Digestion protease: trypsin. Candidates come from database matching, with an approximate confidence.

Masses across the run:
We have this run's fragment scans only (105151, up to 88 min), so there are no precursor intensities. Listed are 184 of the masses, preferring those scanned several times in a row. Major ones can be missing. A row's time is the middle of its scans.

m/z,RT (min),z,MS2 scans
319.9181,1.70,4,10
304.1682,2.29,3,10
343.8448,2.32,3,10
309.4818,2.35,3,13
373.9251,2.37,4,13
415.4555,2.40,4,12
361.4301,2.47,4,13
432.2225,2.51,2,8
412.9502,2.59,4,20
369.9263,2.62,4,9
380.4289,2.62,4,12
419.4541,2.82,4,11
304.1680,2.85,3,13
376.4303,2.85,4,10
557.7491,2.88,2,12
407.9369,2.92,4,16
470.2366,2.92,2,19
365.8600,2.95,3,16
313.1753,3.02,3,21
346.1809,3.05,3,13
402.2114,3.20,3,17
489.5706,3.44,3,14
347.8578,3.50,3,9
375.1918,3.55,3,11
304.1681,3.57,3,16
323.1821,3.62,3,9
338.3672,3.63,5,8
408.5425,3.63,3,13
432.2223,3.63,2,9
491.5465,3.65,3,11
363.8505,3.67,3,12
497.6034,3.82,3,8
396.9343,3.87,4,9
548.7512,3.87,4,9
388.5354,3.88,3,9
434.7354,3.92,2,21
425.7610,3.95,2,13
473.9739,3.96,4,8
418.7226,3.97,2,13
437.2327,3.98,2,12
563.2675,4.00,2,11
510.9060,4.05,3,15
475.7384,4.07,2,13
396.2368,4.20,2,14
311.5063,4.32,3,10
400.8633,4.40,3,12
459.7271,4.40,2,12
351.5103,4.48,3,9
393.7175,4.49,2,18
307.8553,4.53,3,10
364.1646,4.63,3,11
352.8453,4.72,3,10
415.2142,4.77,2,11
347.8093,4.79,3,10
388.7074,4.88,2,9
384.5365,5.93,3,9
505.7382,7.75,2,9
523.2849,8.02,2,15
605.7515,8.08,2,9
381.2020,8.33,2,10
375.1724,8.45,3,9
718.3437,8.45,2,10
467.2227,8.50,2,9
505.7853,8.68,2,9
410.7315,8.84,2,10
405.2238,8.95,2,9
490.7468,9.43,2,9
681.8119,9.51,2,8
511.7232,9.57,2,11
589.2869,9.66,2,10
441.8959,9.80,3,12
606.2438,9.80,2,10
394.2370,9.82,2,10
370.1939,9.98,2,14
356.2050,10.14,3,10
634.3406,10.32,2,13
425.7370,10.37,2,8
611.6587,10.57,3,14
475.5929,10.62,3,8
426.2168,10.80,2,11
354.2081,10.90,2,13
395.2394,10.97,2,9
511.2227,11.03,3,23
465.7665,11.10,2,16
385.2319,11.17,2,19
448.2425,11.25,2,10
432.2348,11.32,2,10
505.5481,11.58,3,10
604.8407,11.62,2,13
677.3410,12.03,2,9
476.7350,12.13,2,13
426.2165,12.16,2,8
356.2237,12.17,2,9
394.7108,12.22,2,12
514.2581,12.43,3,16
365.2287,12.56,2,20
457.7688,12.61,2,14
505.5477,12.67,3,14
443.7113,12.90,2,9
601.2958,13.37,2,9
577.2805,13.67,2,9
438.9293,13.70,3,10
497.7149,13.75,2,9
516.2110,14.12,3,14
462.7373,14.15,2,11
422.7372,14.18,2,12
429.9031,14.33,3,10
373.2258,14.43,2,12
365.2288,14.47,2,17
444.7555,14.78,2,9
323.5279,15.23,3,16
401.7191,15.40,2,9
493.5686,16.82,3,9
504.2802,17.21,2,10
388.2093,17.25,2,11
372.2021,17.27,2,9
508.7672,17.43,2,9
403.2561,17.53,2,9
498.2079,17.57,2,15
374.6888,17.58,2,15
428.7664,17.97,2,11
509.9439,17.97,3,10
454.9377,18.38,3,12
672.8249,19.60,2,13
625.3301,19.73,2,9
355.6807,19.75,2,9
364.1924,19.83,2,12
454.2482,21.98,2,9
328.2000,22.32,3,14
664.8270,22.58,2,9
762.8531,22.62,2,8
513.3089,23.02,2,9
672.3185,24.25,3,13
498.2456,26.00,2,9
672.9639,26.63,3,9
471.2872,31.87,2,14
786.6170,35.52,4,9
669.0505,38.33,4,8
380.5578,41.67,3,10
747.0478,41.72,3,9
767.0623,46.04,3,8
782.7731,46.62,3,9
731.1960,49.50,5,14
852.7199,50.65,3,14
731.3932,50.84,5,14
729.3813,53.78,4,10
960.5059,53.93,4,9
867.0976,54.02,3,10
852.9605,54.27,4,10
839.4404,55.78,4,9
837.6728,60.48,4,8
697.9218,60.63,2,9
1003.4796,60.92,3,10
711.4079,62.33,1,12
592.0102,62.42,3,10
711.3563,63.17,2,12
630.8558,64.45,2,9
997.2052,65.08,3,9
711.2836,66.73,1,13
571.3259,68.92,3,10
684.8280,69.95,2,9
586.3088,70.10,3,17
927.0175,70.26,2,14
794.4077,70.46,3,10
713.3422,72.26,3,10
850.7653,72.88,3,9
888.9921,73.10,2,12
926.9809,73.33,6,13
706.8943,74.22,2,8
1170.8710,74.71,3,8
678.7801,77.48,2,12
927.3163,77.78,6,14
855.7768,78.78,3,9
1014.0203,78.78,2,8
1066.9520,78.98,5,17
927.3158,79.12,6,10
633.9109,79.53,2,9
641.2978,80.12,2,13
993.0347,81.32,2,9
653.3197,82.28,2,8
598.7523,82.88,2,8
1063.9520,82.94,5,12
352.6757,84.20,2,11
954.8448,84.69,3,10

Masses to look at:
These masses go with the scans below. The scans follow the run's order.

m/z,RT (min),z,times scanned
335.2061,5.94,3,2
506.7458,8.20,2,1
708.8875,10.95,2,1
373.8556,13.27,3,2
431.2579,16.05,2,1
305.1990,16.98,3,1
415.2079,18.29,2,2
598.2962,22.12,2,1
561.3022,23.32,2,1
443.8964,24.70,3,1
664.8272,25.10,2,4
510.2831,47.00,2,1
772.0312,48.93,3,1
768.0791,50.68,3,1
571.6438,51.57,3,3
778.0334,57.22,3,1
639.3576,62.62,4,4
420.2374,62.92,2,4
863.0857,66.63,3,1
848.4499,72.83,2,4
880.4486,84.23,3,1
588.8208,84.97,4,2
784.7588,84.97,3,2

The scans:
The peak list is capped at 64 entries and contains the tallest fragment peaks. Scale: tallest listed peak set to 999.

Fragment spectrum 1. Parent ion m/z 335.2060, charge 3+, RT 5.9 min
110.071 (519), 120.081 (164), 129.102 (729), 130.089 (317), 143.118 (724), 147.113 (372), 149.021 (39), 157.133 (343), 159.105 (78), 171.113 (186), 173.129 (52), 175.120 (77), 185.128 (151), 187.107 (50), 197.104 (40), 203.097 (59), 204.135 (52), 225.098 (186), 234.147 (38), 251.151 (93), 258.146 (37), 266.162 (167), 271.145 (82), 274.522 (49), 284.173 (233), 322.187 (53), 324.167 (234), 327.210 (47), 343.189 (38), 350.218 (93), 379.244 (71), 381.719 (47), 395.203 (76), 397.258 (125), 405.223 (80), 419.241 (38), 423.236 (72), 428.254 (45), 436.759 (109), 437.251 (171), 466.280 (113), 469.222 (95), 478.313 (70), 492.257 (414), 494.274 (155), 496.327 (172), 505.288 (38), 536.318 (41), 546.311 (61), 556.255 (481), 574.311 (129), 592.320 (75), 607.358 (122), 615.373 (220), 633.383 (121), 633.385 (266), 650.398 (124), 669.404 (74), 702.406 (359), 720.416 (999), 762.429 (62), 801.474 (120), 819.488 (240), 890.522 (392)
Hits:
1) LAVSHVIHK	confident, 99%
Peak identities:
110.071 519 imm. H
120.081 164 ?
129.102 729 y1-H2O
130.089 317 ?
143.118 724 int AV-CO
147.113 372 y1
149.021 39 ?
157.133 343 a2
159.105 78 ?
171.113 186 int AV
173.129 52 ?
175.120 77 ?
185.128 151 b2
187.107 50 int VS
197.104 40 int SH-CO
203.097 59 ?
204.135 52 ?
225.098 186 int SH
234.147 38 ?
251.151 93 int IH
258.146 37 int AVS
266.162 167 y2-H2O
271.145 82 ?
274.522 49 ?
284.173 233 y2
322.187 53 ?
324.167 234 int VSH
327.210 47 ?
343.189 38 ?
350.218 93 int HVI
379.244 71 y3-H2O
381.719 47 ?
395.203 76 int AVSH
397.258 125 y3
405.223 80 ?
419.241 38 ?
423.236 72 int VSHV
428.254 45 ?
436.759 109 y8-H2O²⁺
437.251 171 y8-NH3²⁺
466.280 113 ?
469.222 95 ?
478.313 70 y4-H2O
492.257 414 ?
494.274 155 ?
496.327 172 y4
505.288 38 ?
536.318 41 ?
546.311 61 ?
556.255 481 ?
574.311 129 ?
592.320 75 ?
607.358 122 b6
615.373 220 ?
633.383 121 y5
633.385 266 ?
650.398 124 ?
669.404 74 ?
702.406 359 y6-H2O
720.416 999 y6
762.429 62 ?
801.474 120 y7-H2O
819.488 240 y7
890.522 392 y8

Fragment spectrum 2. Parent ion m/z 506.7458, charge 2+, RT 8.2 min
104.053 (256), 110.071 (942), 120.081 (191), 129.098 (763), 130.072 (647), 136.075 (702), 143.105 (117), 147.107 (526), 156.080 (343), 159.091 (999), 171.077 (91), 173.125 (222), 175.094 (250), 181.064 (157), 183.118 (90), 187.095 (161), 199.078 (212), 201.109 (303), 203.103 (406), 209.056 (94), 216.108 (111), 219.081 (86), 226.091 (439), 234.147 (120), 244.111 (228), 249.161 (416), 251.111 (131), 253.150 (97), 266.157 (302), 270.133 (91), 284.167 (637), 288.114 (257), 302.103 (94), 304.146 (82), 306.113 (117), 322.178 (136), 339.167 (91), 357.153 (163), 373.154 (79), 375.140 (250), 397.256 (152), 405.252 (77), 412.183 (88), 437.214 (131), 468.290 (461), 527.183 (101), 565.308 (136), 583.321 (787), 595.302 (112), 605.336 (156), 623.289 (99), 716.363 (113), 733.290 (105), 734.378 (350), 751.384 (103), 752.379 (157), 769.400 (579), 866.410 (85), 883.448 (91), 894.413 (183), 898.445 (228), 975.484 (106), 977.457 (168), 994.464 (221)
Hits:
1) ENWDALHK	confident, 99%
Peak identities:
104.053 256 ?
110.071 942 imm. H
120.081 191 ?
129.098 763 ?
130.072 647 ?
136.075 702 ?
143.105 117 ?
147.107 526 ?
156.080 343 ?
159.091 999 imm. W
171.077 91 ?
173.125 222 ?
175.094 250 ?
181.064 157 ?
183.118 90 ?
187.095 161 ?
199.078 212 ?
201.109 303 ?
203.103 406 ?
209.056 94 ?
216.108 111 ?
219.081 86 ?
226.091 439 ?
234.147 120 ?
244.111 228 ?
249.161 416 ?
251.111 131 ?
253.150 97 ?
266.157 302 ?
270.133 91 ?
284.167 637 y2
288.114 257 ?
302.103 94 ?
304.146 82 ?
306.113 117 ?
322.178 136 ?
339.167 91 ?
357.153 163 ?
373.154 79 int WDA
375.140 250 ?
397.256 152 y3
405.252 77 ?
412.183 88 ?
437.214 131 int DALH
468.290 461 y4
527.183 101 b4-H2O
565.308 136 y5-H2O
583.321 787 y5
595.302 112 ?
605.336 156 ?
623.289 99 ?
716.363 113 ?
733.290 105 ?
734.378 350 ?
751.384 103 y6-H2O
752.379 157 y6-NH3
769.400 579 y6
866.410 85 y7-NH3
883.448 91 y7
894.413 183 ?
898.445 228 ?
975.484 106 ?
977.457 168 ?
994.464 221 ?

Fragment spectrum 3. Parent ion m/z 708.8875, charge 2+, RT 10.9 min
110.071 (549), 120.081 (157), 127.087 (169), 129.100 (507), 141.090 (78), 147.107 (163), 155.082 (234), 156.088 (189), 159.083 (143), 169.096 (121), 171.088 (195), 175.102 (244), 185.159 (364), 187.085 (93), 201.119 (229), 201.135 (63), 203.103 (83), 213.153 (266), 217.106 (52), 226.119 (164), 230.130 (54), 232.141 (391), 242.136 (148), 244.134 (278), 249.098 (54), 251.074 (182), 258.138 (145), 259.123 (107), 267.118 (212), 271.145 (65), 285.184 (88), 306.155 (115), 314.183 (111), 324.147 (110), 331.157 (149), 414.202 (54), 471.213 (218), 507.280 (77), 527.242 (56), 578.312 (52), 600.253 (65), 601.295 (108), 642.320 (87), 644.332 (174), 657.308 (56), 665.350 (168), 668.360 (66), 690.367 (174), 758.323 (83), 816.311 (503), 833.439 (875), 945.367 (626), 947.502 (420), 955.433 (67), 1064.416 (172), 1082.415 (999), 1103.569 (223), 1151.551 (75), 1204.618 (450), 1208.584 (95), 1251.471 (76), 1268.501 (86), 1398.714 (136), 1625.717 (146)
Hits:
1) IVTGVNPASATSTAK	probable, 90%
Peak identities:
110.071 549 ?
120.081 157 ?
127.087 169 ?
129.100 507 ?
141.090 78 ?
147.107 163 ?
155.082 234 ?
156.088 189 ?
159.083 143 ?
169.096 121 ?
171.088 195 ?
175.102 244 ?
185.159 364 ?
187.085 93 ?
201.119 229 ?
201.135 63 ?
203.103 83 ?
213.153 266 ?
217.106 52 ?
226.119 164 ?
230.130 54 ?
232.141 391 ?
242.136 148 ?
244.134 278 ?
249.098 54 ?
251.074 182 ?
258.138 145 ?
259.123 107 ?
267.118 212 ?
271.145 65 ?
285.184 88 ?
306.155 115 ?
314.183 111 ?
324.147 110 ?
331.157 149 ?
414.202 54 ?
471.213 218 ?
507.280 77 y5
527.242 56 ?
578.312 52 y6
600.253 65 ?
601.295 108 ?
642.320 87 ?
644.332 174 ?
657.308 56 ?
665.350 168 y7
668.360 66 ?
690.367 174 ?
758.323 83 ?
816.311 503 ?
833.439 875 y9
945.367 626 ?
947.502 420 ?
955.433 67 ?
1064.416 172 ?
1082.415 999 ?
1103.569 223 y12
1151.551 75 ?
1204.618 450 y13
1208.584 95 ?
1251.471 76 ?
1268.501 86 ?
1398.714 136 ?
1625.717 146 ?

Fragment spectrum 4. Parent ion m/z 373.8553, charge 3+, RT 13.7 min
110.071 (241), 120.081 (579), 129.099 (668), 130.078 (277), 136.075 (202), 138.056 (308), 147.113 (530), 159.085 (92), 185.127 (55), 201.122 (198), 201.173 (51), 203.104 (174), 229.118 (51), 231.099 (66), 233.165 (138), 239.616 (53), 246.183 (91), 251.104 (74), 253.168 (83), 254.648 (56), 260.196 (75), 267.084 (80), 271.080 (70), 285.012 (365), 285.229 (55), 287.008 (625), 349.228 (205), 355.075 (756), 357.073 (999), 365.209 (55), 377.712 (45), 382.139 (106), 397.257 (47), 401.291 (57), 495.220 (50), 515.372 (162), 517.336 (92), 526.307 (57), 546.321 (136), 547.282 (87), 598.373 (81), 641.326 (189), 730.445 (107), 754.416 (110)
Hits:
1) AM[Oxidation]FIDEHLK	confident, 99%
Peak identities:
110.071 241 imm. H
120.081 579 imm. F
129.099 668 ?
130.078 277 ?
136.075 202 ?
138.056 308 ?
147.113 530 y1
159.085 92 ?
185.127 55 ?
201.122 198 ?
201.173 51 ?
203.104 174 ?
229.118 51 ?
231.099 66 ?
233.165 138 ?
239.616 53 ?
246.183 91 ?
251.104 74 ?
253.168 83 ?
254.648 56 y4-H2O²⁺
260.196 75 y2
267.084 80 ?
271.080 70 ?
285.012 365 ?
285.229 55 ?
287.008 625 ?
349.228 205 ?
355.075 756 ?
357.073 999 ?
365.209 55 ?
377.712 45 y6²⁺
382.139 106 int DEH
397.257 47 y3
401.291 57 ?
495.220 50 int IDEH
515.372 162 ?
517.336 92 ?
526.307 57 y4
546.321 136 ?
547.282 87 ?
598.373 81 ?
641.326 189 y5
730.445 107 ?
754.416 110 y6

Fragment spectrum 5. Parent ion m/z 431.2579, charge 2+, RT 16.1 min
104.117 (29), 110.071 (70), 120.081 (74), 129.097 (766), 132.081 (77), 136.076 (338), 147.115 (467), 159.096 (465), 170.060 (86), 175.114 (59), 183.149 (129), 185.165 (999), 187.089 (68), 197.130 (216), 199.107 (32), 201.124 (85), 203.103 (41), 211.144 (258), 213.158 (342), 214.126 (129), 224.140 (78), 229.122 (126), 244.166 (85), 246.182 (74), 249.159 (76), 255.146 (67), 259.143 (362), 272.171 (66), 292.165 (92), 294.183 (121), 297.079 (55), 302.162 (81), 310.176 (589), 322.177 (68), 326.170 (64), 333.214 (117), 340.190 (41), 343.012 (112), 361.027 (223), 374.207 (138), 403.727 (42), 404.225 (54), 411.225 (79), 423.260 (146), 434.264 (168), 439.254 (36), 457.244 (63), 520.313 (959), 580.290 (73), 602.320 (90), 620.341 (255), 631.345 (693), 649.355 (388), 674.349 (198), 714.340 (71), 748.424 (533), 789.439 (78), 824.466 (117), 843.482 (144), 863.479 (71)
Hits:
1) IVEPLYK	confident, 99%
Peak identities:
104.117 29 ?
110.071 70 ?
120.081 74 ?
129.097 766 ?
132.081 77 ?
136.076 338 imm. Y
147.115 467 y1
159.096 465 ?
170.060 86 ?
175.114 59 ?
183.149 129 int PL-CO
185.165 999 a2
187.089 68 ?
197.130 216 ?
199.107 32 ?
201.124 85 ?
203.103 41 ?
211.144 258 int PL
213.158 342 b2
214.126 129 ?
224.140 78 ?
229.122 126 ?
244.166 85 ?
246.182 74 ?
249.159 76 ?
255.146 67 ?
259.143 362 ?
272.171 66 ?
292.165 92 y2-H2O
294.183 121 ?
297.079 55 ?
302.162 81 ?
310.176 589 y2
322.177 68 ?
326.170 64 int VEP
333.214 117 ?
340.190 41 ?
343.012 112 ?
361.027 223 ?
374.207 138 int PLY
403.727 42 ?
404.225 54 ?
411.225 79 ?
423.260 146 y3
434.264 168 ?
439.254 36 b4
457.244 63 ?
520.313 959 y4
580.290 73 ?
602.320 90 ?
620.341 255 ?
631.345 693 y5-H2O
649.355 388 y5
674.349 198 ?
714.340 71 ?
748.424 533 y6
789.439 78 ?
824.466 117 ?
843.482 144 ?
863.479 71 ?

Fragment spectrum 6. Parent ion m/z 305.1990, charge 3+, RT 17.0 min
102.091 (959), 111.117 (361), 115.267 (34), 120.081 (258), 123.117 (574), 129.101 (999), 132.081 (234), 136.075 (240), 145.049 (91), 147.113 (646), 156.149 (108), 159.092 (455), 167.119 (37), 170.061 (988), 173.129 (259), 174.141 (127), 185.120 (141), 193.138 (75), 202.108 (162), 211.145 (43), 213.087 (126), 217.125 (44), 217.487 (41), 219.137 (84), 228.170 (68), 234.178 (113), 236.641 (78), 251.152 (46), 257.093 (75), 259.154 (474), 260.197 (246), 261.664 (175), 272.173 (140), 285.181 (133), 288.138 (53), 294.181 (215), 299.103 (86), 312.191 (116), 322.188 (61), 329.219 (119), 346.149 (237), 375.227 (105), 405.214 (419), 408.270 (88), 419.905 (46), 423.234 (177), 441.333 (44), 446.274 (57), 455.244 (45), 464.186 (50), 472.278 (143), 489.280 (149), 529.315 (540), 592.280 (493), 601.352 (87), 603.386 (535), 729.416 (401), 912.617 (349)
Hits:
1) KVTLPDLK	likely, 80%
Peak identities:
102.091 959 ?
111.117 361 ?
115.267 34 ?
120.081 258 ?
123.117 574 ?
129.101 999 y1-H2O
132.081 234 ?
136.075 240 ?
145.049 91 ?
147.113 646 y1
156.149 108 ?
159.092 455 ?
167.119 37 ?
170.061 988 ?
173.129 259 ?
174.141 127 ?
185.120 141 ?
193.138 75 ?
202.108 162 ?
211.145 43 b2-NH3
213.087 126 ?
217.125 44 ?
217.487 41 ?
219.137 84 ?
228.170 68 b2
234.178 113 ?
236.641 78 y4²⁺
251.152 46 ?
257.093 75 ?
259.154 474 ?
260.197 246 y2
261.664 175 ?
272.173 140 ?
285.181 133 ?
288.138 53 ?
294.181 215 ?
299.103 86 ?
312.191 116 b3-NH3
322.188 61 ?
329.219 119 b3
346.149 237 ?
375.227 105 y3
405.214 419 ?
408.270 88 ?
419.905 46 ?
423.234 177 ?
441.333 44 ?
446.274 57 ?
455.244 45 y4-NH3
464.186 50 ?
472.278 143 y4
489.280 149 ?
529.315 540 ?
592.280 493 ?
601.352 87 ?
603.386 535 ?
729.416 401 ?
912.617 349 ?

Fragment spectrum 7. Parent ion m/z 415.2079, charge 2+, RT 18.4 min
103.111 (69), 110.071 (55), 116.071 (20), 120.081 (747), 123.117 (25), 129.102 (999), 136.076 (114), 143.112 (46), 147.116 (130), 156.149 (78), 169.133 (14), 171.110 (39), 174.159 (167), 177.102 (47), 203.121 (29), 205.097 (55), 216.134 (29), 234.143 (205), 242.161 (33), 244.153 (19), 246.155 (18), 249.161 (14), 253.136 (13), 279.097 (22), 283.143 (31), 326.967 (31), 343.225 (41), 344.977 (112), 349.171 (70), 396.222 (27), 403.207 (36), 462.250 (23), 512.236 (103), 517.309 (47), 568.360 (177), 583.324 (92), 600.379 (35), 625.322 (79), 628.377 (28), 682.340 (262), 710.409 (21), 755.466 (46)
Hits:
1) FGLYDSK	confident, 99%
Peak identities:
103.111 69 ?
110.071 55 ?
116.071 20 ?
120.081 747 imm. F
123.117 25 ?
129.102 999 y1-H2O
136.076 114 imm. Y
143.112 46 ?
147.116 130 y1
156.149 78 ?
169.133 14 ?
171.110 39 ?
174.159 167 ?
177.102 47 a2
203.121 29 ?
205.097 55 b2
216.134 29 y2-H2O
234.143 205 y2
242.161 33 ?
244.153 19 ?
246.155 18 ?
249.161 14 ?
253.136 13 ?
279.097 22 int YD
283.143 31 ?
326.967 31 ?
343.225 41 ?
344.977 112 ?
349.171 70 y3
396.222 27 ?
403.207 36 ?
462.250 23 ?
512.236 103 y4
517.309 47 ?
568.360 177 ?
583.324 92 ?
600.379 35 ?
625.322 79 y5
628.377 28 ?
682.340 262 y6
710.409 21 ?
755.466 46 ?

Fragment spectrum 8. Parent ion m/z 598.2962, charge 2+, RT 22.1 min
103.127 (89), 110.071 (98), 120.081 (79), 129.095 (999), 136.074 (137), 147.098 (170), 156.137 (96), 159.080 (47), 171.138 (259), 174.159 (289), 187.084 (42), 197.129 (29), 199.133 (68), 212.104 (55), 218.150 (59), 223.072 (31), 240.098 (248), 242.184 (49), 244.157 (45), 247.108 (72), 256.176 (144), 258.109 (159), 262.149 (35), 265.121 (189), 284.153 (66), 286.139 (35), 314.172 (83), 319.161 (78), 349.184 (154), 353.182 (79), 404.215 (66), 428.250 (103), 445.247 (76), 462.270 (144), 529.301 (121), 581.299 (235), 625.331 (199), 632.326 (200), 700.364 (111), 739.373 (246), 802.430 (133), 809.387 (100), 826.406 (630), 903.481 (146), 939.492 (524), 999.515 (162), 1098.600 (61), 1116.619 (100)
Hits:
1) EYTGILDGEAK	probable, 85%
Peak identities:
103.127 89 ?
110.071 98 ?
120.081 79 ?
129.095 999 ?
136.074 137 imm. Y
147.098 170 ?
156.137 96 ?
159.080 47 ?
171.138 259 ?
174.159 289 ?
187.084 42 ?
197.129 29 ?
199.133 68 ?
212.104 55 ?
218.150 59 y2
223.072 31 ?
240.098 248 ?
242.184 49 ?
244.157 45 ?
247.108 72 ?
256.176 144 ?
258.109 159 ?
262.149 35 ?
265.121 189 a2
284.153 66 ?
286.139 35 ?
314.172 83 ?
319.161 78 ?
349.184 154 ?
353.182 79 ?
404.215 66 y4
428.250 103 ?
445.247 76 ?
462.270 144 ?
529.301 121 ?
581.299 235 ?
625.331 199 ?
632.326 200 y6
700.364 111 ?
739.373 246 ?
802.430 133 y8
809.387 100 ?
826.406 630 ?
903.481 146 y9
939.492 524 ?
999.515 162 ?
1098.600 61 ?
1116.619 100 ?

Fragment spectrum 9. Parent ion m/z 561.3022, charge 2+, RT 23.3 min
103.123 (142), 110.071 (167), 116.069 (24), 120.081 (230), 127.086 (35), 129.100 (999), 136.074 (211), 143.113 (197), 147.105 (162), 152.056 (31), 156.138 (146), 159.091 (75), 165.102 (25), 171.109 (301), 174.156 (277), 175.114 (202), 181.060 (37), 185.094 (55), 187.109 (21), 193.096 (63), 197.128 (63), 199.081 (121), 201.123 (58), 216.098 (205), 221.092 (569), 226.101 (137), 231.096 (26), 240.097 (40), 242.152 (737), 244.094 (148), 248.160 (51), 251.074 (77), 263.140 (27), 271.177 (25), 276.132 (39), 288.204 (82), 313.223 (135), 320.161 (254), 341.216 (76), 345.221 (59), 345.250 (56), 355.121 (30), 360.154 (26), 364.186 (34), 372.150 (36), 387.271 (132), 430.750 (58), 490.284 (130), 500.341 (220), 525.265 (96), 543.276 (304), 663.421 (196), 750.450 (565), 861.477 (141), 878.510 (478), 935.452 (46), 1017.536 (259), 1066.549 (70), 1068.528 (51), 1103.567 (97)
Hits:
1) NEQSYIVIR	confident, 99%
Peak identities:
103.123 142 ?
110.071 167 ?
116.069 24 ?
120.081 230 ?
127.086 35 ?
129.100 999 ?
136.074 211 imm. Y
143.113 197 ?
147.105 162 ?
152.056 31 ?
156.138 146 ?
159.091 75 ?
165.102 25 ?
171.109 301 ?
174.156 277 ?
175.114 202 ?
181.060 37 ?
185.094 55 ?
187.109 21 ?
193.096 63 ?
197.128 63 ?
199.081 121 ?
201.123 58 ?
216.098 205 a2
221.092 569 ?
226.101 137 ?
231.096 26 ?
240.097 40 ?
242.152 737 ?
244.094 148 b2
248.160 51 ?
251.074 77 ?
263.140 27 ?
271.177 25 y2-NH3
276.132 39 ?
288.204 82 y2
313.223 135 ?
320.161 254 ?
341.216 76 ?
345.221 59 ?
345.250 56 ?
355.121 30 b3-NH3
360.154 26 ?
364.186 34 int SYI
372.150 36 b3
387.271 132 y3
430.750 58 y7-H2O²⁺
490.284 130 ?
500.341 220 ?
525.265 96 ?
543.276 304 ?
663.421 196 y5
750.450 565 y6
861.477 141 y7-NH3
878.510 478 y7
935.452 46 ?
1017.536 259 ?
1066.549 70 ?
1068.528 51 ?
1103.567 97 ?

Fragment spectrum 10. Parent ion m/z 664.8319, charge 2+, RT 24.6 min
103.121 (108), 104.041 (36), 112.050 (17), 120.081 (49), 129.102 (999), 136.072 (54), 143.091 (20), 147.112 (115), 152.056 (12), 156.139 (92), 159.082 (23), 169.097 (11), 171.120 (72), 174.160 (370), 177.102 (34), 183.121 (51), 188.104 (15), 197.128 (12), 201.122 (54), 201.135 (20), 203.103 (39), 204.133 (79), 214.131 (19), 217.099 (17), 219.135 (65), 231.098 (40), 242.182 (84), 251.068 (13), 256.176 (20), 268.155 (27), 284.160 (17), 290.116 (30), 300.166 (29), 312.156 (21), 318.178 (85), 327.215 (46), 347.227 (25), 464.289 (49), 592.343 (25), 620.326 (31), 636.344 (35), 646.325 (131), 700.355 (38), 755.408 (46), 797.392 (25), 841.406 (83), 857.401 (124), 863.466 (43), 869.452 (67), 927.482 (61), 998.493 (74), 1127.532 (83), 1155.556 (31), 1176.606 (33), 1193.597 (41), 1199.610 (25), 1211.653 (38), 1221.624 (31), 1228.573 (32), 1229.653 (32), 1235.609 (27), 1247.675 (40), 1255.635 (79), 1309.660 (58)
Hits:
1) VTEENYQFLGK isolated at M+1	confident, 99%
Peak identities:
103.121 108 ?
104.041 36 ?
112.050 17 ?
120.081 49 imm. F
129.102 999 y1-H2O
136.072 54 ?
143.091 20 ?
147.112 115 y1
152.056 12 ?
156.139 92 ?
159.082 23 ?
169.097 11 ?
171.120 72 ?
174.160 370 ?
177.102 34 ?
183.121 51 ?
188.104 15 ?
197.128 12 ?
201.122 54 b2
201.135 20 ?
203.103 39 ?
204.133 79 y2
214.131 19 ?
217.099 17 ?
219.135 65 ?
231.098 40 ?
242.182 84 ?
251.068 13 ?
256.176 20 ?
268.155 27 ?
284.160 17 ?
290.116 30 ?
300.166 29 ?
312.156 21 b3-H2O
318.178 85 ?
327.215 46 ?
347.227 25 ?
464.289 49 y4
592.343 25 y5
620.326 31 ?
636.344 35 ?
646.325 131 ?
700.355 38 ?
755.408 46 y6
797.392 25 ?
841.406 83 ?
857.401 124 ?
863.466 43 ?
869.452 67 y7
927.482 61 ?
998.493 74 y8
1127.532 83 y9
1155.556 31 ?
1176.606 33 ?
1193.597 41 ?
1199.610 25 ?
1211.653 38 ?
1221.624 31 ?
1228.573 32 y10
1229.653 32 ?
1235.609 27 ?
1247.675 40 ?
1255.635 79 ?
1309.660 58 ?

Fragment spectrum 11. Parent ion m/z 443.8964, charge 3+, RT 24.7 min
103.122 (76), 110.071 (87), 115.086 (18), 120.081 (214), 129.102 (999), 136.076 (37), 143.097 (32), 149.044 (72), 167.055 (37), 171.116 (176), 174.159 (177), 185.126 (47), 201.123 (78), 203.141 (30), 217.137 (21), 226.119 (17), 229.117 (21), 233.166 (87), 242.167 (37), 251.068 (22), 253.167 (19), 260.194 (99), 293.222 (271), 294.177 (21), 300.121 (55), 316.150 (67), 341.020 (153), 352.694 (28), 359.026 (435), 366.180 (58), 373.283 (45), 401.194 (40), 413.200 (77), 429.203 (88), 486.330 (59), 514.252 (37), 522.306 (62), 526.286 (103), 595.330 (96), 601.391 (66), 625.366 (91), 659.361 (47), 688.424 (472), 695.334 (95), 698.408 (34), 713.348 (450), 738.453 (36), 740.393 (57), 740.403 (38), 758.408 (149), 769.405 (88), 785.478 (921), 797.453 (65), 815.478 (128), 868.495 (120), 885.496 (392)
Hits: no reliable match

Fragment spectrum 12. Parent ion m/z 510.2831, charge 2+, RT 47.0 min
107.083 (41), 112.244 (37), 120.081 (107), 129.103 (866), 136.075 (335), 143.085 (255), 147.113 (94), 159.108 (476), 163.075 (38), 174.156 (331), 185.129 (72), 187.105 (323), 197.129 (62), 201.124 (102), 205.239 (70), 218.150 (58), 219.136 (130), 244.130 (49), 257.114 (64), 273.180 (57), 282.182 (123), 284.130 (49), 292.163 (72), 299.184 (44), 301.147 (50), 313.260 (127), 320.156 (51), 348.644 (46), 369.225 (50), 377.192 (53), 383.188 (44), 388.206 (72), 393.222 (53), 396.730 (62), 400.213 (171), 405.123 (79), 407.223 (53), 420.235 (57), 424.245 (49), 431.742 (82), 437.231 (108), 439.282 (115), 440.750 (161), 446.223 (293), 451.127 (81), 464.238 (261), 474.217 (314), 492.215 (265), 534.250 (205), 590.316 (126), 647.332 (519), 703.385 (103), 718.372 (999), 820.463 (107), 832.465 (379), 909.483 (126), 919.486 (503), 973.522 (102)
Hits: unidentified

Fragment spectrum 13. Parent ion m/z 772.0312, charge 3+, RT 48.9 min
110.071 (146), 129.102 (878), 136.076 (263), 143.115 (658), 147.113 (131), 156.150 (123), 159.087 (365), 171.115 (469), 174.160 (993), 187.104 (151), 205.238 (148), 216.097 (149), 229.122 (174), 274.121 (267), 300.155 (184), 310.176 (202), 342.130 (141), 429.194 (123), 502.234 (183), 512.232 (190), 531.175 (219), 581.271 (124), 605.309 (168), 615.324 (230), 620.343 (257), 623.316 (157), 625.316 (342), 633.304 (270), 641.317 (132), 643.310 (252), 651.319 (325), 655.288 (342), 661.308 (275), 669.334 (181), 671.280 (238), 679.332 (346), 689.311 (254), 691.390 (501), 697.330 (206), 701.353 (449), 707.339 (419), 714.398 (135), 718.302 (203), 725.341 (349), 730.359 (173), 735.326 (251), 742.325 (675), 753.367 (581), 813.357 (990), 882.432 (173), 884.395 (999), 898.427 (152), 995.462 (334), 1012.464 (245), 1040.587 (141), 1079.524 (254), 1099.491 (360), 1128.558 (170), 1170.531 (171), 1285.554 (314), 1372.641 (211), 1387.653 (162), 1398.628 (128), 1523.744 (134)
Hits:
1) AVEETISWLDASQAASTDEYK	confident, 99%
Peak identities:
110.071 146 ?
129.102 878 y1-H2O
136.076 263 imm. Y
143.115 658 ?
147.113 131 y1
156.150 123 ?
159.087 365 ?
171.115 469 b2
174.160 993 ?
187.104 151 ?
205.238 148 ?
216.097 149 ?
229.122 174 ?
274.121 267 ?
300.155 184 b3
310.176 202 y2
342.130 141 ?
429.194 123 b4
502.234 183 ?
512.232 190 b5-H2O
531.175 219 ?
581.271 124 ?
605.309 168 ?
615.324 230 ?
620.343 257 ?
623.316 157 ?
625.316 342 b6-H2O
633.304 270 ?
641.317 132 ?
643.310 252 ?
651.319 325 ?
655.288 342 y5
661.308 275 ?
669.334 181 ?
671.280 238 ?
679.332 346 ?
689.311 254 ?
691.390 501 ?
697.330 206 ?
701.353 449 ?
707.339 419 ?
714.398 135 ?
718.302 203 ?
725.341 349 ?
730.359 173 b7
735.326 251 ?
742.325 675 y6
753.367 581 ?
813.357 990 y7
882.432 173 ?
884.395 999 y8
898.427 152 b8-H2O
995.462 334 ?
1012.464 245 y9
1040.587 141 ?
1079.524 254 ?
1099.491 360 y10
1128.558 170 ?
1170.531 171 y11
1285.554 314 y12
1372.641 211 ?
1387.653 162 ?
1398.628 128 y13
1523.744 134 ?

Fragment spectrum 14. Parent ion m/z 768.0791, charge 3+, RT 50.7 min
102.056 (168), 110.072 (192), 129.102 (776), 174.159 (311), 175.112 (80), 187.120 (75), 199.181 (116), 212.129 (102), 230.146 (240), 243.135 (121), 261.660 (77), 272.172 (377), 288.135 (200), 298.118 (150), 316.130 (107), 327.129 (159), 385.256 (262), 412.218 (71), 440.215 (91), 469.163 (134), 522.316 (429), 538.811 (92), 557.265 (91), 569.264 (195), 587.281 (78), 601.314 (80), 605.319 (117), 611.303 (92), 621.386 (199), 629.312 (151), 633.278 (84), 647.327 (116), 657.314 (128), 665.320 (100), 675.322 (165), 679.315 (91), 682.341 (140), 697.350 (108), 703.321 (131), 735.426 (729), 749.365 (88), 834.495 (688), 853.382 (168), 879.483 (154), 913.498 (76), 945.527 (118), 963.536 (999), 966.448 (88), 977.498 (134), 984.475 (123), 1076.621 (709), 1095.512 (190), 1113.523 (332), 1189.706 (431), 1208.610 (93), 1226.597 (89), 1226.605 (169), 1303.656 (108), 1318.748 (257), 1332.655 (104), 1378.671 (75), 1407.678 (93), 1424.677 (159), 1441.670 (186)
Hits:
1) EWTKPDNLELLEVNVHLPR	confident, 99%
Peak identities:
102.056 168 a1
110.072 192 imm. H
129.102 776 ?
174.159 311 ?
175.112 80 ?
187.120 75 ?
199.181 116 ?
212.129 102 ?
230.146 240 ?
243.135 121 int LE
261.660 77 y4²⁺
272.172 377 y2
288.135 200 a2
298.118 150 b2-H2O
316.130 107 b2
327.129 159 int PDN
385.256 262 y3
412.218 71 ?
440.215 91 int PDNL
469.163 134 ?
522.316 429 y4
538.811 92 y9²⁺
557.265 91 b9²⁺
569.264 195 ?
587.281 78 ?
601.314 80 ?
605.319 117 ?
611.303 92 ?
621.386 199 y5
629.312 151 ?
633.278 84 ?
647.327 116 ?
657.314 128 ?
665.320 100 ?
675.322 165 ?
679.315 91 ?
682.341 140 int PDNLEL
697.350 108 ?
703.321 131 ?
735.426 729 y6
749.365 88 ?
834.495 688 y7
853.382 168 b7-H2O
879.483 154 y15²⁺
913.498 76 ?
945.527 118 y8-H2O
963.536 999 y8
966.448 88 ?
977.498 134 ?
984.475 123 b8
1076.621 709 y9
1095.512 190 b9-H2O
1113.523 332 b9
1189.706 431 y10
1208.610 93 ?
1226.597 89 ?
1226.605 169 b10
1303.656 108 ?
1318.748 257 y11
1332.655 104 ?
1378.671 75 ?
1407.678 93 ?
1424.677 159 ?
1441.670 186 ?

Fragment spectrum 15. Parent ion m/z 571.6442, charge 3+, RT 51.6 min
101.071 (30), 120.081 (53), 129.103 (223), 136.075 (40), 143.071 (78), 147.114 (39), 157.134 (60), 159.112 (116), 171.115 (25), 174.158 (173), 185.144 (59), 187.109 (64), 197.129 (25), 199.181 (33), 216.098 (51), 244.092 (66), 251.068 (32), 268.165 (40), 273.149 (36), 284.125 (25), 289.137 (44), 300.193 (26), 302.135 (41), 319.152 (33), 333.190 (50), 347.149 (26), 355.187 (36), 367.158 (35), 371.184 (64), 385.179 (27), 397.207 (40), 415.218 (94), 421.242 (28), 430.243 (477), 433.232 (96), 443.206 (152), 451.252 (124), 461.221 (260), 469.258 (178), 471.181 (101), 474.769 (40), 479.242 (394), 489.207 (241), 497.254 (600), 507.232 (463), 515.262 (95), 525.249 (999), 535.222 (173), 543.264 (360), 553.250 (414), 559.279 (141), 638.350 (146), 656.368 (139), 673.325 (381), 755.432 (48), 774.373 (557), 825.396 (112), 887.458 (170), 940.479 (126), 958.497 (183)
Hits:
1) QDSVLLVALTNEPSAR	confident, 99%
Peak identities:
101.071 30 a1
120.081 53 ?
129.103 223 ?
136.075 40 ?
143.071 78 ?
147.114 39 ?
157.134 60 ?
159.112 116 ?
171.115 25 ?
174.158 173 ?
185.144 59 ?
187.109 64 ?
197.129 25 ?
199.181 33 ?
216.098 51 a2
244.092 66 b2
251.068 32 ?
268.165 40 ?
273.149 36 ?
284.125 25 int DSV-H2O
289.137 44 ?
300.193 26 int SVL
302.135 41 int DSV
319.152 33 ?
333.190 50 y3
347.149 26 ?
355.187 36 ?
367.158 35 ?
371.184 64 ?
385.179 27 ?
397.207 40 ?
415.218 94 int DSVL
421.242 28 ?
430.243 477 y4
433.232 96 ?
443.206 152 ?
451.252 124 ?
461.221 260 ?
469.258 178 ?
471.181 101 ?
474.769 40 ?
479.242 394 ?
489.207 241 ?
497.254 600 ?
507.232 463 ?
515.262 95 ?
525.249 999 ?
535.222 173 ?
543.264 360 ?
553.250 414 ?
559.279 141 y5
638.350 146 b6-H2O
656.368 139 b6
673.325 381 y6
755.432 48 b7
774.373 557 y7
825.396 112 ?
887.458 170 y8
940.479 126 y9-H2O
958.497 183 y9

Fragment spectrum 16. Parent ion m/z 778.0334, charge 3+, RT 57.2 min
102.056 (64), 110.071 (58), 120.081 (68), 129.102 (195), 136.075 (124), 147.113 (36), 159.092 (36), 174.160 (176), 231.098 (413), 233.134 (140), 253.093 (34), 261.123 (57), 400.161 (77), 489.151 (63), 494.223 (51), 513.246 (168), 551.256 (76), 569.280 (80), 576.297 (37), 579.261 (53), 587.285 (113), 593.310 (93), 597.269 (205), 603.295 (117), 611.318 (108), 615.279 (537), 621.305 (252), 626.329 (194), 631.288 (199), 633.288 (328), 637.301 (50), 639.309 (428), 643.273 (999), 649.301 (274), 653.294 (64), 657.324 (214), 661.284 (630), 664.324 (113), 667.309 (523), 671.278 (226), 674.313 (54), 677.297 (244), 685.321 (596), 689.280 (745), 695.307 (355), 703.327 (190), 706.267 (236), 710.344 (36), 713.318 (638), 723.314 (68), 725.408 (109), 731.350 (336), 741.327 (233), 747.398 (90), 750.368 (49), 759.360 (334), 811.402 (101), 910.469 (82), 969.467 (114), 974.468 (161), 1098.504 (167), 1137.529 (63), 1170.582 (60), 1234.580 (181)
Hits:
1) HDFIIVEDEPYYFLQM[Oxidation]EK	probable, 90%
Peak identities:
102.056 64 imm. E
110.071 58 imm. H
120.081 68 imm. F
129.102 195 y1-H2O
136.075 124 imm. Y
147.113 36 y1
159.092 36 ?
174.160 176 ?
231.098 413 ?
233.134 140 ?
253.093 34 b2
261.123 57 ?
400.161 77 b3
489.151 63 ?
494.223 51 ?
513.246 168 b4
551.256 76 ?
569.280 80 ?
576.297 37 ?
579.261 53 ?
587.285 113 ?
593.310 93 ?
597.269 205 ?
603.295 117 ?
611.318 108 ?
615.279 537 ?
621.305 252 ?
626.329 194 b5
631.288 199 ?
633.288 328 ?
637.301 50 ?
639.309 428 ?
643.273 999 ?
649.301 274 ?
653.294 64 ?
657.324 214 ?
661.284 630 ?
664.324 113 ?
667.309 523 ?
671.278 226 ?
674.313 54 ?
677.297 244 ?
685.321 596 ?
689.280 745 ?
695.307 355 ?
703.327 190 ?
706.267 236 ?
710.344 36 ?
713.318 638 ?
723.314 68 ?
725.408 109 ?
731.350 336 ?
741.327 233 ?
747.398 90 ?
750.368 49 ?
759.360 334 ?
811.402 101 y6
910.469 82 y7-CH4SO
969.467 114 b8
974.468 161 y7
1098.504 167 b9
1137.529 63 y8
1170.582 60 y9-CH4SO
1234.580 181 y9

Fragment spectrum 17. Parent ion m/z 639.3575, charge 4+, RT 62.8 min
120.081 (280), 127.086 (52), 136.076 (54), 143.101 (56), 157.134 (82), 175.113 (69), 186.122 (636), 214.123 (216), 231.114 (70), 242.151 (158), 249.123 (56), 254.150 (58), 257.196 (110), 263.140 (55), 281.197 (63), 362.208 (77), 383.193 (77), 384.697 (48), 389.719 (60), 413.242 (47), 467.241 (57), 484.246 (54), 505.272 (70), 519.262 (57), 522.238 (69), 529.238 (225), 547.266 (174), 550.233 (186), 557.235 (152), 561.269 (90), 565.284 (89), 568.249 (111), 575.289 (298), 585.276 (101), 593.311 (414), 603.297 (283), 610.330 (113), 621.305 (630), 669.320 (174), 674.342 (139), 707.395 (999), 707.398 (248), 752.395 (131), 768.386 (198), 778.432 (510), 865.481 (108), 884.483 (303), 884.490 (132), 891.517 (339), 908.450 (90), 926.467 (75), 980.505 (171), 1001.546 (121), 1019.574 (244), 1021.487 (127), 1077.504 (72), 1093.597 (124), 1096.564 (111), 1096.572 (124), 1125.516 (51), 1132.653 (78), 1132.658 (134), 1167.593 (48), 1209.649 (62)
Hits:
1) NVPGVETANVASLGLLQLAPGAHLGR	possible, 60%
Peak identities:
120.081 280 ?
127.086 52 ?
136.076 54 ?
143.101 56 ?
157.134 82 ?
175.113 69 ?
186.122 636 a2
214.123 216 ?
231.114 70 ?
242.151 158 ?
249.123 56 ?
254.150 58 int VPG
257.196 110 ?
263.140 55 ?
281.197 63 ?
362.208 77 ?
383.193 77 int PGVE
384.697 48 ?
389.719 60 y8²⁺
413.242 47 ?
467.241 57 ?
484.246 54 ?
505.272 70 ?
519.262 57 ?
522.238 69 ?
529.238 225 ?
547.266 174 ?
550.233 186 ?
557.235 152 ?
561.269 90 ?
565.284 89 ?
568.249 111 ?
575.289 298 ?
585.276 101 ?
593.311 414 y6-NH3
603.297 283 ?
610.330 113 ?
621.305 630 ?
669.320 174 ?
674.342 139 ?
707.395 999 y7
707.398 248 ?
752.395 131 ?
768.386 198 b8
778.432 510 y8
865.481 108 ?
884.483 303 ?
884.490 132 ?
891.517 339 y9
908.450 90 ?
926.467 75 ?
980.505 171 ?
1001.546 121 ?
1019.574 244 y10
1021.487 127 ?
1077.504 72 ?
1093.597 124 ?
1096.564 111 ?
1096.572 124 ?
1125.516 51 ?
1132.653 78 ?
1132.658 134 y11
1167.593 48 ?
1209.649 62 ?

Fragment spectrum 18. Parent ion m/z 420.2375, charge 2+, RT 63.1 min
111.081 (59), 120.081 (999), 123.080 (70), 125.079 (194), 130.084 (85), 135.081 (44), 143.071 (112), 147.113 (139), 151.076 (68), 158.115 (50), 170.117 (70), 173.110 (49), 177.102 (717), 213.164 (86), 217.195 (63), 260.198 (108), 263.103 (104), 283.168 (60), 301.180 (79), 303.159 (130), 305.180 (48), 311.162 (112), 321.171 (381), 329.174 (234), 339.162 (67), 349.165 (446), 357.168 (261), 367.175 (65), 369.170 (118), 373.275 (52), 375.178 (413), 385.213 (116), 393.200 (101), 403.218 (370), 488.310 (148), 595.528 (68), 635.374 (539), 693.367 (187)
Hits:
1) GFFDLLK	probable, 90%
2) GFFDILK	unlikely, 5%
Peak identities (best match):
111.081 59 ?
120.081 999 imm. F
123.080 70 ?
125.079 194 ?
130.084 85 y1-NH3
135.081 44 ?
143.071 112 ?
147.113 139 y1
151.076 68 ?
158.115 50 ?
170.117 70 ?
173.110 49 ?
177.102 717 a2
213.164 86 ?
217.195 63 ?
260.198 108 y2
263.103 104 int FD
283.168 60 ?
301.180 79 ?
303.159 130 ?
305.180 48 ?
311.162 112 ?
321.171 381 ?
329.174 234 ?
339.162 67 ?
349.165 446 ?
357.168 261 ?
367.175 65 ?
369.170 118 ?
373.275 52 y3
375.178 413 ?
385.213 116 ?
393.200 101 ?
403.218 370 ?
488.310 148 y4
595.528 68 ?
635.374 539 y5
693.367 187 b6

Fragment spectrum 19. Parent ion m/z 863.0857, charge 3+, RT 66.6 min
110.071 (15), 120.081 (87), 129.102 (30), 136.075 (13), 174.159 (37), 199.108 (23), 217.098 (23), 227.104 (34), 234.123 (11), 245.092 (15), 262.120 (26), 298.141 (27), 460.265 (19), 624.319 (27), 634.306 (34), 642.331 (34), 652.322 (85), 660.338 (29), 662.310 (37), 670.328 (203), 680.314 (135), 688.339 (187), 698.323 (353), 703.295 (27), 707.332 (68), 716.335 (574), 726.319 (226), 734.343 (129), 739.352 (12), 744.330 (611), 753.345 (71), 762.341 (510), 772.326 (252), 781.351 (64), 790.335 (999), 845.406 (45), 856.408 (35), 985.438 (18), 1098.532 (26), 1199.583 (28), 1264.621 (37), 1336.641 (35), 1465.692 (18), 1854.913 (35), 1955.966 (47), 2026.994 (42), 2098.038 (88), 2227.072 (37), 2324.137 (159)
Hits:
1) FNPEAATYLLEHTLEGHSDWVR isolated at M+2	probable, 90%
Peak identities:
110.071 15 imm. H
120.081 87 imm. F
129.102 30 ?
136.075 13 imm. Y
174.159 37 ?
199.108 23 ?
217.098 23 ?
227.104 34 ?
234.123 11 a2
245.092 15 b2-NH3
262.120 26 b2
298.141 27 ?
460.265 19 y3
624.319 27 ?
634.306 34 ?
642.331 34 ?
652.322 85 ?
660.338 29 ?
662.310 37 ?
670.328 203 ?
680.314 135 ?
688.339 187 ?
698.323 353 ?
703.295 27 ?
707.332 68 ?
716.335 574 ?
726.319 226 ?
734.343 129 ?
739.352 12 ?
744.330 611 ?
753.345 71 ?
762.341 510 ?
772.326 252 ?
781.351 64 ?
790.335 999 ?
845.406 45 ?
856.408 35 y7
985.438 18 ?
1098.532 26 y9
1199.583 28 y10
1264.621 37 ?
1336.641 35 y11
1465.692 18 y12
1854.913 35 y15
1955.966 47 y16
2026.994 42 y17
2098.038 88 y18
2227.072 37 y19
2324.137 159 y20

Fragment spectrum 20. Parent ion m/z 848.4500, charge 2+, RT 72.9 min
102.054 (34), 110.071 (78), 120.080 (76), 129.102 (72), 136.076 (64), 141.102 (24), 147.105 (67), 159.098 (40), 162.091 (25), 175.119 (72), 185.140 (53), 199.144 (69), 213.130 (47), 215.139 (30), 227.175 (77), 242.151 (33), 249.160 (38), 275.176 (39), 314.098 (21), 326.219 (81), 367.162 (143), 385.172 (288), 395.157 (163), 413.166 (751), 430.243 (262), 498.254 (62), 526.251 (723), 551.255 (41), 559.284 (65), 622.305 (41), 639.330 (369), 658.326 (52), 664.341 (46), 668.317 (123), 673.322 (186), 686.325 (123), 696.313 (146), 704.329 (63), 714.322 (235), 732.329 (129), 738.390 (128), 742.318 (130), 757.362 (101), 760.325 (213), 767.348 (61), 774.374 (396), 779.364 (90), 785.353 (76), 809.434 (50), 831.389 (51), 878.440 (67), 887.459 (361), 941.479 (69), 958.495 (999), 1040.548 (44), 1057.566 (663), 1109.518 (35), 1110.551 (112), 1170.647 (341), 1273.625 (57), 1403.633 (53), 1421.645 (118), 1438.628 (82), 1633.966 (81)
Against scan 15, this peptide measures about 17.03 Da lighter. The peaks in common include scan 15's y4, y5, y6, y7, y8 and y9. Moved by the same mass: that scan's b6 to 639.330.
Hits:
1) [Gln->pyro-Glu]-QDSVLLVALTNEPSAR	confident, 99%
Peak identities:
102.054 34 imm. E
110.071 78 ?
120.080 76 ?
129.102 72 ?
136.076 64 ?
141.102 24 ?
147.105 67 ?
159.098 40 ?
162.091 25 ?
175.119 72 y1
185.140 53 ?
199.144 69 ?
213.130 47 ?
215.139 30 int LT
227.175 77 int LL
242.151 33 ?
249.160 38 ?
275.176 39 ?
314.098 21 b3
326.219 81 ?
367.162 143 ?
385.172 288 a4
395.157 163 b4-H2O
413.166 751 b4
430.243 262 y4
498.254 62 a5
526.251 723 b5
551.255 41 ?
559.284 65 y5
622.305 41 b6-NH3
639.330 369 b6
658.326 52 ?
664.341 46 ?
668.317 123 ?
673.322 186 y6
686.325 123 ?
696.313 146 ?
704.329 63 ?
714.322 235 ?
732.329 129 ?
738.390 128 ?
742.318 130 ?
757.362 101 ?
760.325 213 ?
767.348 61 ?
774.374 396 y7
779.364 90 ?
785.353 76 ?
809.434 50 b8
831.389 51 ?
878.440 67 ?
887.459 361 y8
941.479 69 ?
958.495 999 y9
1040.548 44 ?
1057.566 663 y10
1109.518 35 ?
1110.551 112 ?
1170.647 341 y11
1273.625 57 ?
1403.633 53 ?
1421.645 118 ?
1438.628 82 ?
1633.966 81 ?

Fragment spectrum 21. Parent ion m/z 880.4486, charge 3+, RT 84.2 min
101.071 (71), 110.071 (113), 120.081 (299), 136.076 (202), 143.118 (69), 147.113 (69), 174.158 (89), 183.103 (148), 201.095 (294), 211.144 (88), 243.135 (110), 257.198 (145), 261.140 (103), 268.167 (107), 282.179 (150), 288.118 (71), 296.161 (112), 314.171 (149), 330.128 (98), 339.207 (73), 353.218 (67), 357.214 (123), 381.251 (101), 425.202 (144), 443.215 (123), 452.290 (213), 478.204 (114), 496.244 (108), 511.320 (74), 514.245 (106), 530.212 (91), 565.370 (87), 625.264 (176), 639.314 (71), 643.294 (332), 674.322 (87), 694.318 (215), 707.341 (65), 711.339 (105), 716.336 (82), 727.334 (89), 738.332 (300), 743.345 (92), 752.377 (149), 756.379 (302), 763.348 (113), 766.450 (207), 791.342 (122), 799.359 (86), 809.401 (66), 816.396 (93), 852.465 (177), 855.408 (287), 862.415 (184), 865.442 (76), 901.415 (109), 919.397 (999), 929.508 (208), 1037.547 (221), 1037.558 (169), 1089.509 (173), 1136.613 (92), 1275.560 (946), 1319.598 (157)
Hits:
1) EAIEAEIPLAVAITEGIPQHDM[Oxidation]LY	likely, 70%
2) EAIEAEIPLAVAITEGIP[Oxidation]QHDMLY	unlikely, 15%
Peak identities (best match):
101.071 71 imm. Q
110.071 113 imm. H
120.081 299 ?
136.076 202 imm. Y
143.118 69 ?
147.113 69 ?
174.158 89 ?
183.103 148 ?
201.095 294 ?
211.144 88 ?
243.135 110 ?
257.198 145 ?
261.140 103 ?
268.167 107 int GIP
282.179 150 int PLA
288.118 71 int TEG
296.161 112 b3-H2O
314.171 149 b3
330.128 98 int EAE
339.207 73 ?
353.218 67 ?
357.214 123 ?
381.251 101 int PLAV
425.202 144 b4-H2O
443.215 123 b4
452.290 213 int PLAVA
478.204 114 int PQHD
496.244 108 b5-H2O
511.320 74 ?
514.245 106 b5
530.212 91 ?
565.370 87 int PLAVAI
625.264 176 ?
639.314 71 ?
643.294 332 b6
674.322 87 ?
694.318 215 ?
707.341 65 ?
711.339 105 ?
716.336 82 ?
727.334 89 ?
738.332 300 ?
743.345 92 y13-H2O²⁺
752.377 149 ?
756.379 302 b7
763.348 113 ?
766.450 207 ?
791.342 122 ?
799.359 86 ?
809.401 66 ?
816.396 93 ?
852.465 177 ?
855.408 287 ?
862.415 184 ?
865.442 76 ?
901.415 109 ?
919.397 999 y7
929.508 208 ?
1037.547 221 b10
1037.558 169 ?
1089.509 173 y9
1136.613 92 b11
1275.560 946 ?
1319.598 157 y11

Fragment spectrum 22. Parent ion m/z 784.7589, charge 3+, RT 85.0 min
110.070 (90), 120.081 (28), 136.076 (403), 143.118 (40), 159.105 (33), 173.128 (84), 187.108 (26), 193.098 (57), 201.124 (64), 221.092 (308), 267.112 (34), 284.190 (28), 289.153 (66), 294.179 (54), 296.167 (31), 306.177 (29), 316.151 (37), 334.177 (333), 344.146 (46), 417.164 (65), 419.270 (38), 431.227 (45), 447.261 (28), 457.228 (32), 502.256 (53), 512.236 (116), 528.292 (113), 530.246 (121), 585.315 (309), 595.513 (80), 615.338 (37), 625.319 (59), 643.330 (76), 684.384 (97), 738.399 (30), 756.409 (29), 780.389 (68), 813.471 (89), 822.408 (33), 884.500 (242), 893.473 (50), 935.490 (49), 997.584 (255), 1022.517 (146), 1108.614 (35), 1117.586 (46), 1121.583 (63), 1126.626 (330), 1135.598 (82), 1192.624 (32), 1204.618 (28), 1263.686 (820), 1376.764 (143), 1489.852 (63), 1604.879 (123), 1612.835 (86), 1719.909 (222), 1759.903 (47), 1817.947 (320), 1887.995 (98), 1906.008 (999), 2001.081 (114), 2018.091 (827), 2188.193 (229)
Hits:
1) YGILSVDDLIHEIVTVGPHFK	confident, 99%
Peak identities:
110.070 90 imm. H
120.081 28 imm. F
136.076 403 imm. Y
143.118 40 ?
159.105 33 ?
173.128 84 int LS-CO
187.108 26 int SV
193.098 57 a2
201.124 64 int LS
221.092 308 b2
267.112 34 ?
284.190 28 ?
289.153 66 ?
294.179 54 y2
296.167 31 ?
306.177 29 ?
316.151 37 ?
334.177 333 b3
344.146 46 int DDL
417.164 65 int SVDD
419.270 38 ?
431.227 45 ?
447.261 28 b4
457.228 32 int DDLI
502.256 53 ?
512.236 116 ?
528.292 113 y4
530.246 121 ?
585.315 309 y5
595.513 80 ?
615.338 37 ?
625.319 59 ?
643.330 76 ?
684.384 97 y6
738.399 30 ?
756.409 29 ?
780.389 68 ?
813.471 89 ?
822.408 33 ?
884.500 242 y8
893.473 50 ?
935.490 49 ?
997.584 255 y9
1022.517 146 ?
1108.614 35 y10-H2O
1117.586 46 ?
1121.583 63 ?
1126.626 330 y10
1135.598 82 ?
1192.624 32 ?
1204.618 28 ?
1263.686 820 y11
1376.764 143 y12
1489.852 63 y13
1604.879 123 y14
1612.835 86 ?
1719.909 222 y15
1759.903 47 ?
1817.947 320 ?
1887.995 98 y17-H2O
1906.008 999 y17
2001.081 114 y18-H2O
2018.091 827 ?
2188.193 229 ?

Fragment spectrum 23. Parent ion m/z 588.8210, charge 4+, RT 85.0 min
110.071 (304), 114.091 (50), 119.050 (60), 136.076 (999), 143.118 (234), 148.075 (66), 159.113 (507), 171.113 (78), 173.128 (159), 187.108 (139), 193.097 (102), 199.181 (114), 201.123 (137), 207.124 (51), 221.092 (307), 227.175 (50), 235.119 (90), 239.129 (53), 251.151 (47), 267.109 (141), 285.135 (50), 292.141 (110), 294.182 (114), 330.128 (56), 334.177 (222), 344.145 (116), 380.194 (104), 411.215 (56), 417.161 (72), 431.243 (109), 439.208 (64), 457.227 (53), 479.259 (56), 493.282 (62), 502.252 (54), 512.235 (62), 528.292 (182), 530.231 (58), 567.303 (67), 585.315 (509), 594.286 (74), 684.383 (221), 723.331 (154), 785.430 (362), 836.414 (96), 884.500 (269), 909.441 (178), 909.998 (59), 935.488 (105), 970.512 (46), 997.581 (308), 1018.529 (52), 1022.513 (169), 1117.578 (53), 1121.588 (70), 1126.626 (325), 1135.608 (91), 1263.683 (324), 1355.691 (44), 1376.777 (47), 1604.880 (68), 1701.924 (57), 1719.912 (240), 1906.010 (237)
Same neutral mass as scan 22, in a different charge state and at about the same time. The peaks in common include scan 22's y8, y9, y10, y11, y12, y14, y15 and y17.
Hits:
1) YGILSVDDLIHEIVTVGPHFK	confident, 99%
Peak identities:
110.071 304 imm. H
114.091 50 ?
119.050 60 ?
136.076 999 imm. Y
143.118 234 int GI-CO
148.075 66 ?
159.113 507 int SV-CO
171.113 78 int GI
173.128 159 int LS-CO
187.108 139 int SV
193.097 102 a2
199.181 114 int IL-CO
201.123 137 int LS
207.124 51 int PH-CO
221.092 307 b2
227.175 50 int IL
235.119 90 int PH
239.129 53 ?
251.151 47 int IH
267.109 141 int HE
285.135 50 int HF
292.141 110 int GPH
294.182 114 y2
330.128 56 int VDD
334.177 222 b3
344.145 116 int DDL
380.194 104 int IHE
411.215 56 ?
417.161 72 int SVDD
431.243 109 y3
439.208 64 int GPHF
457.227 53 int DDLI
479.259 56 int DLIH
493.282 62 ?
502.252 54 ?
512.235 62 ?
528.292 182 y4
530.231 58 ?
567.303 67 ?
585.315 509 y5
594.286 74 ?
684.383 221 y6
723.331 154 ?
785.430 362 y7
836.414 96 ?
884.500 269 y8
909.441 178 ?
909.998 59 y16²⁺
935.488 105 ?
970.512 46 ?
997.581 308 y9
1018.529 52 ?
1022.513 169 ?
1117.578 53 ?
1121.588 70 ?
1126.626 325 y10
1135.608 91 ?
1263.683 324 y11
1355.691 44 b12
1376.777 47 y12
1604.880 68 y14
1701.924 57 ?
1719.912 240 y15
1906.010 237 y17

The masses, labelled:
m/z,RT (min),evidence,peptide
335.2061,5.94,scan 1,LAVSHVIHK
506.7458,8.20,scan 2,ENWDALHK
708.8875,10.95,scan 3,IVTGVNPASATSTAK
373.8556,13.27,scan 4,AM[Oxidation]FIDEHLK
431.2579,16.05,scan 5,IVEPLYK
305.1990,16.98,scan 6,KVTLPDLK (uncertain)
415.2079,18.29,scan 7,FGLYDSK
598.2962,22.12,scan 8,EYTGILDGEAK
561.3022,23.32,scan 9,NEQSYIVIR
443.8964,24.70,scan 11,unknown
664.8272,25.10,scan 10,VTEENYQFLGK isolated at M+1
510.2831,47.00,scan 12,unknown
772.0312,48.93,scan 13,AVEETISWLDASQAASTDEYK
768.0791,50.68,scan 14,EWTKPDNLELLEVNVHLPR
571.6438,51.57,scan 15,QDSVLLVALTNEPSAR
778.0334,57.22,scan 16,HDFIIVEDEPYYFLQM[Oxidation]EK
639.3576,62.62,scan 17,NVPGVETANVASLGLLQLAPGAHLGR (uncertain)
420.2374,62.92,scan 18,GFFDLLK
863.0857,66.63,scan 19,FNPEAATYLLEHTLEGHSDWVR isolated at M+2
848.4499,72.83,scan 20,[Gln->pyro-Glu]-QDSVLLVALTNEPSAR
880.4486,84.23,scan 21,EAIEAEIPLAVAITEGIPQHDM[Oxidation]LY (site uncertain)
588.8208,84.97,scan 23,YGILSVDDLIHEIVTVGPHFK
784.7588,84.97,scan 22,YGILSVDDLIHEIVTVGPHFK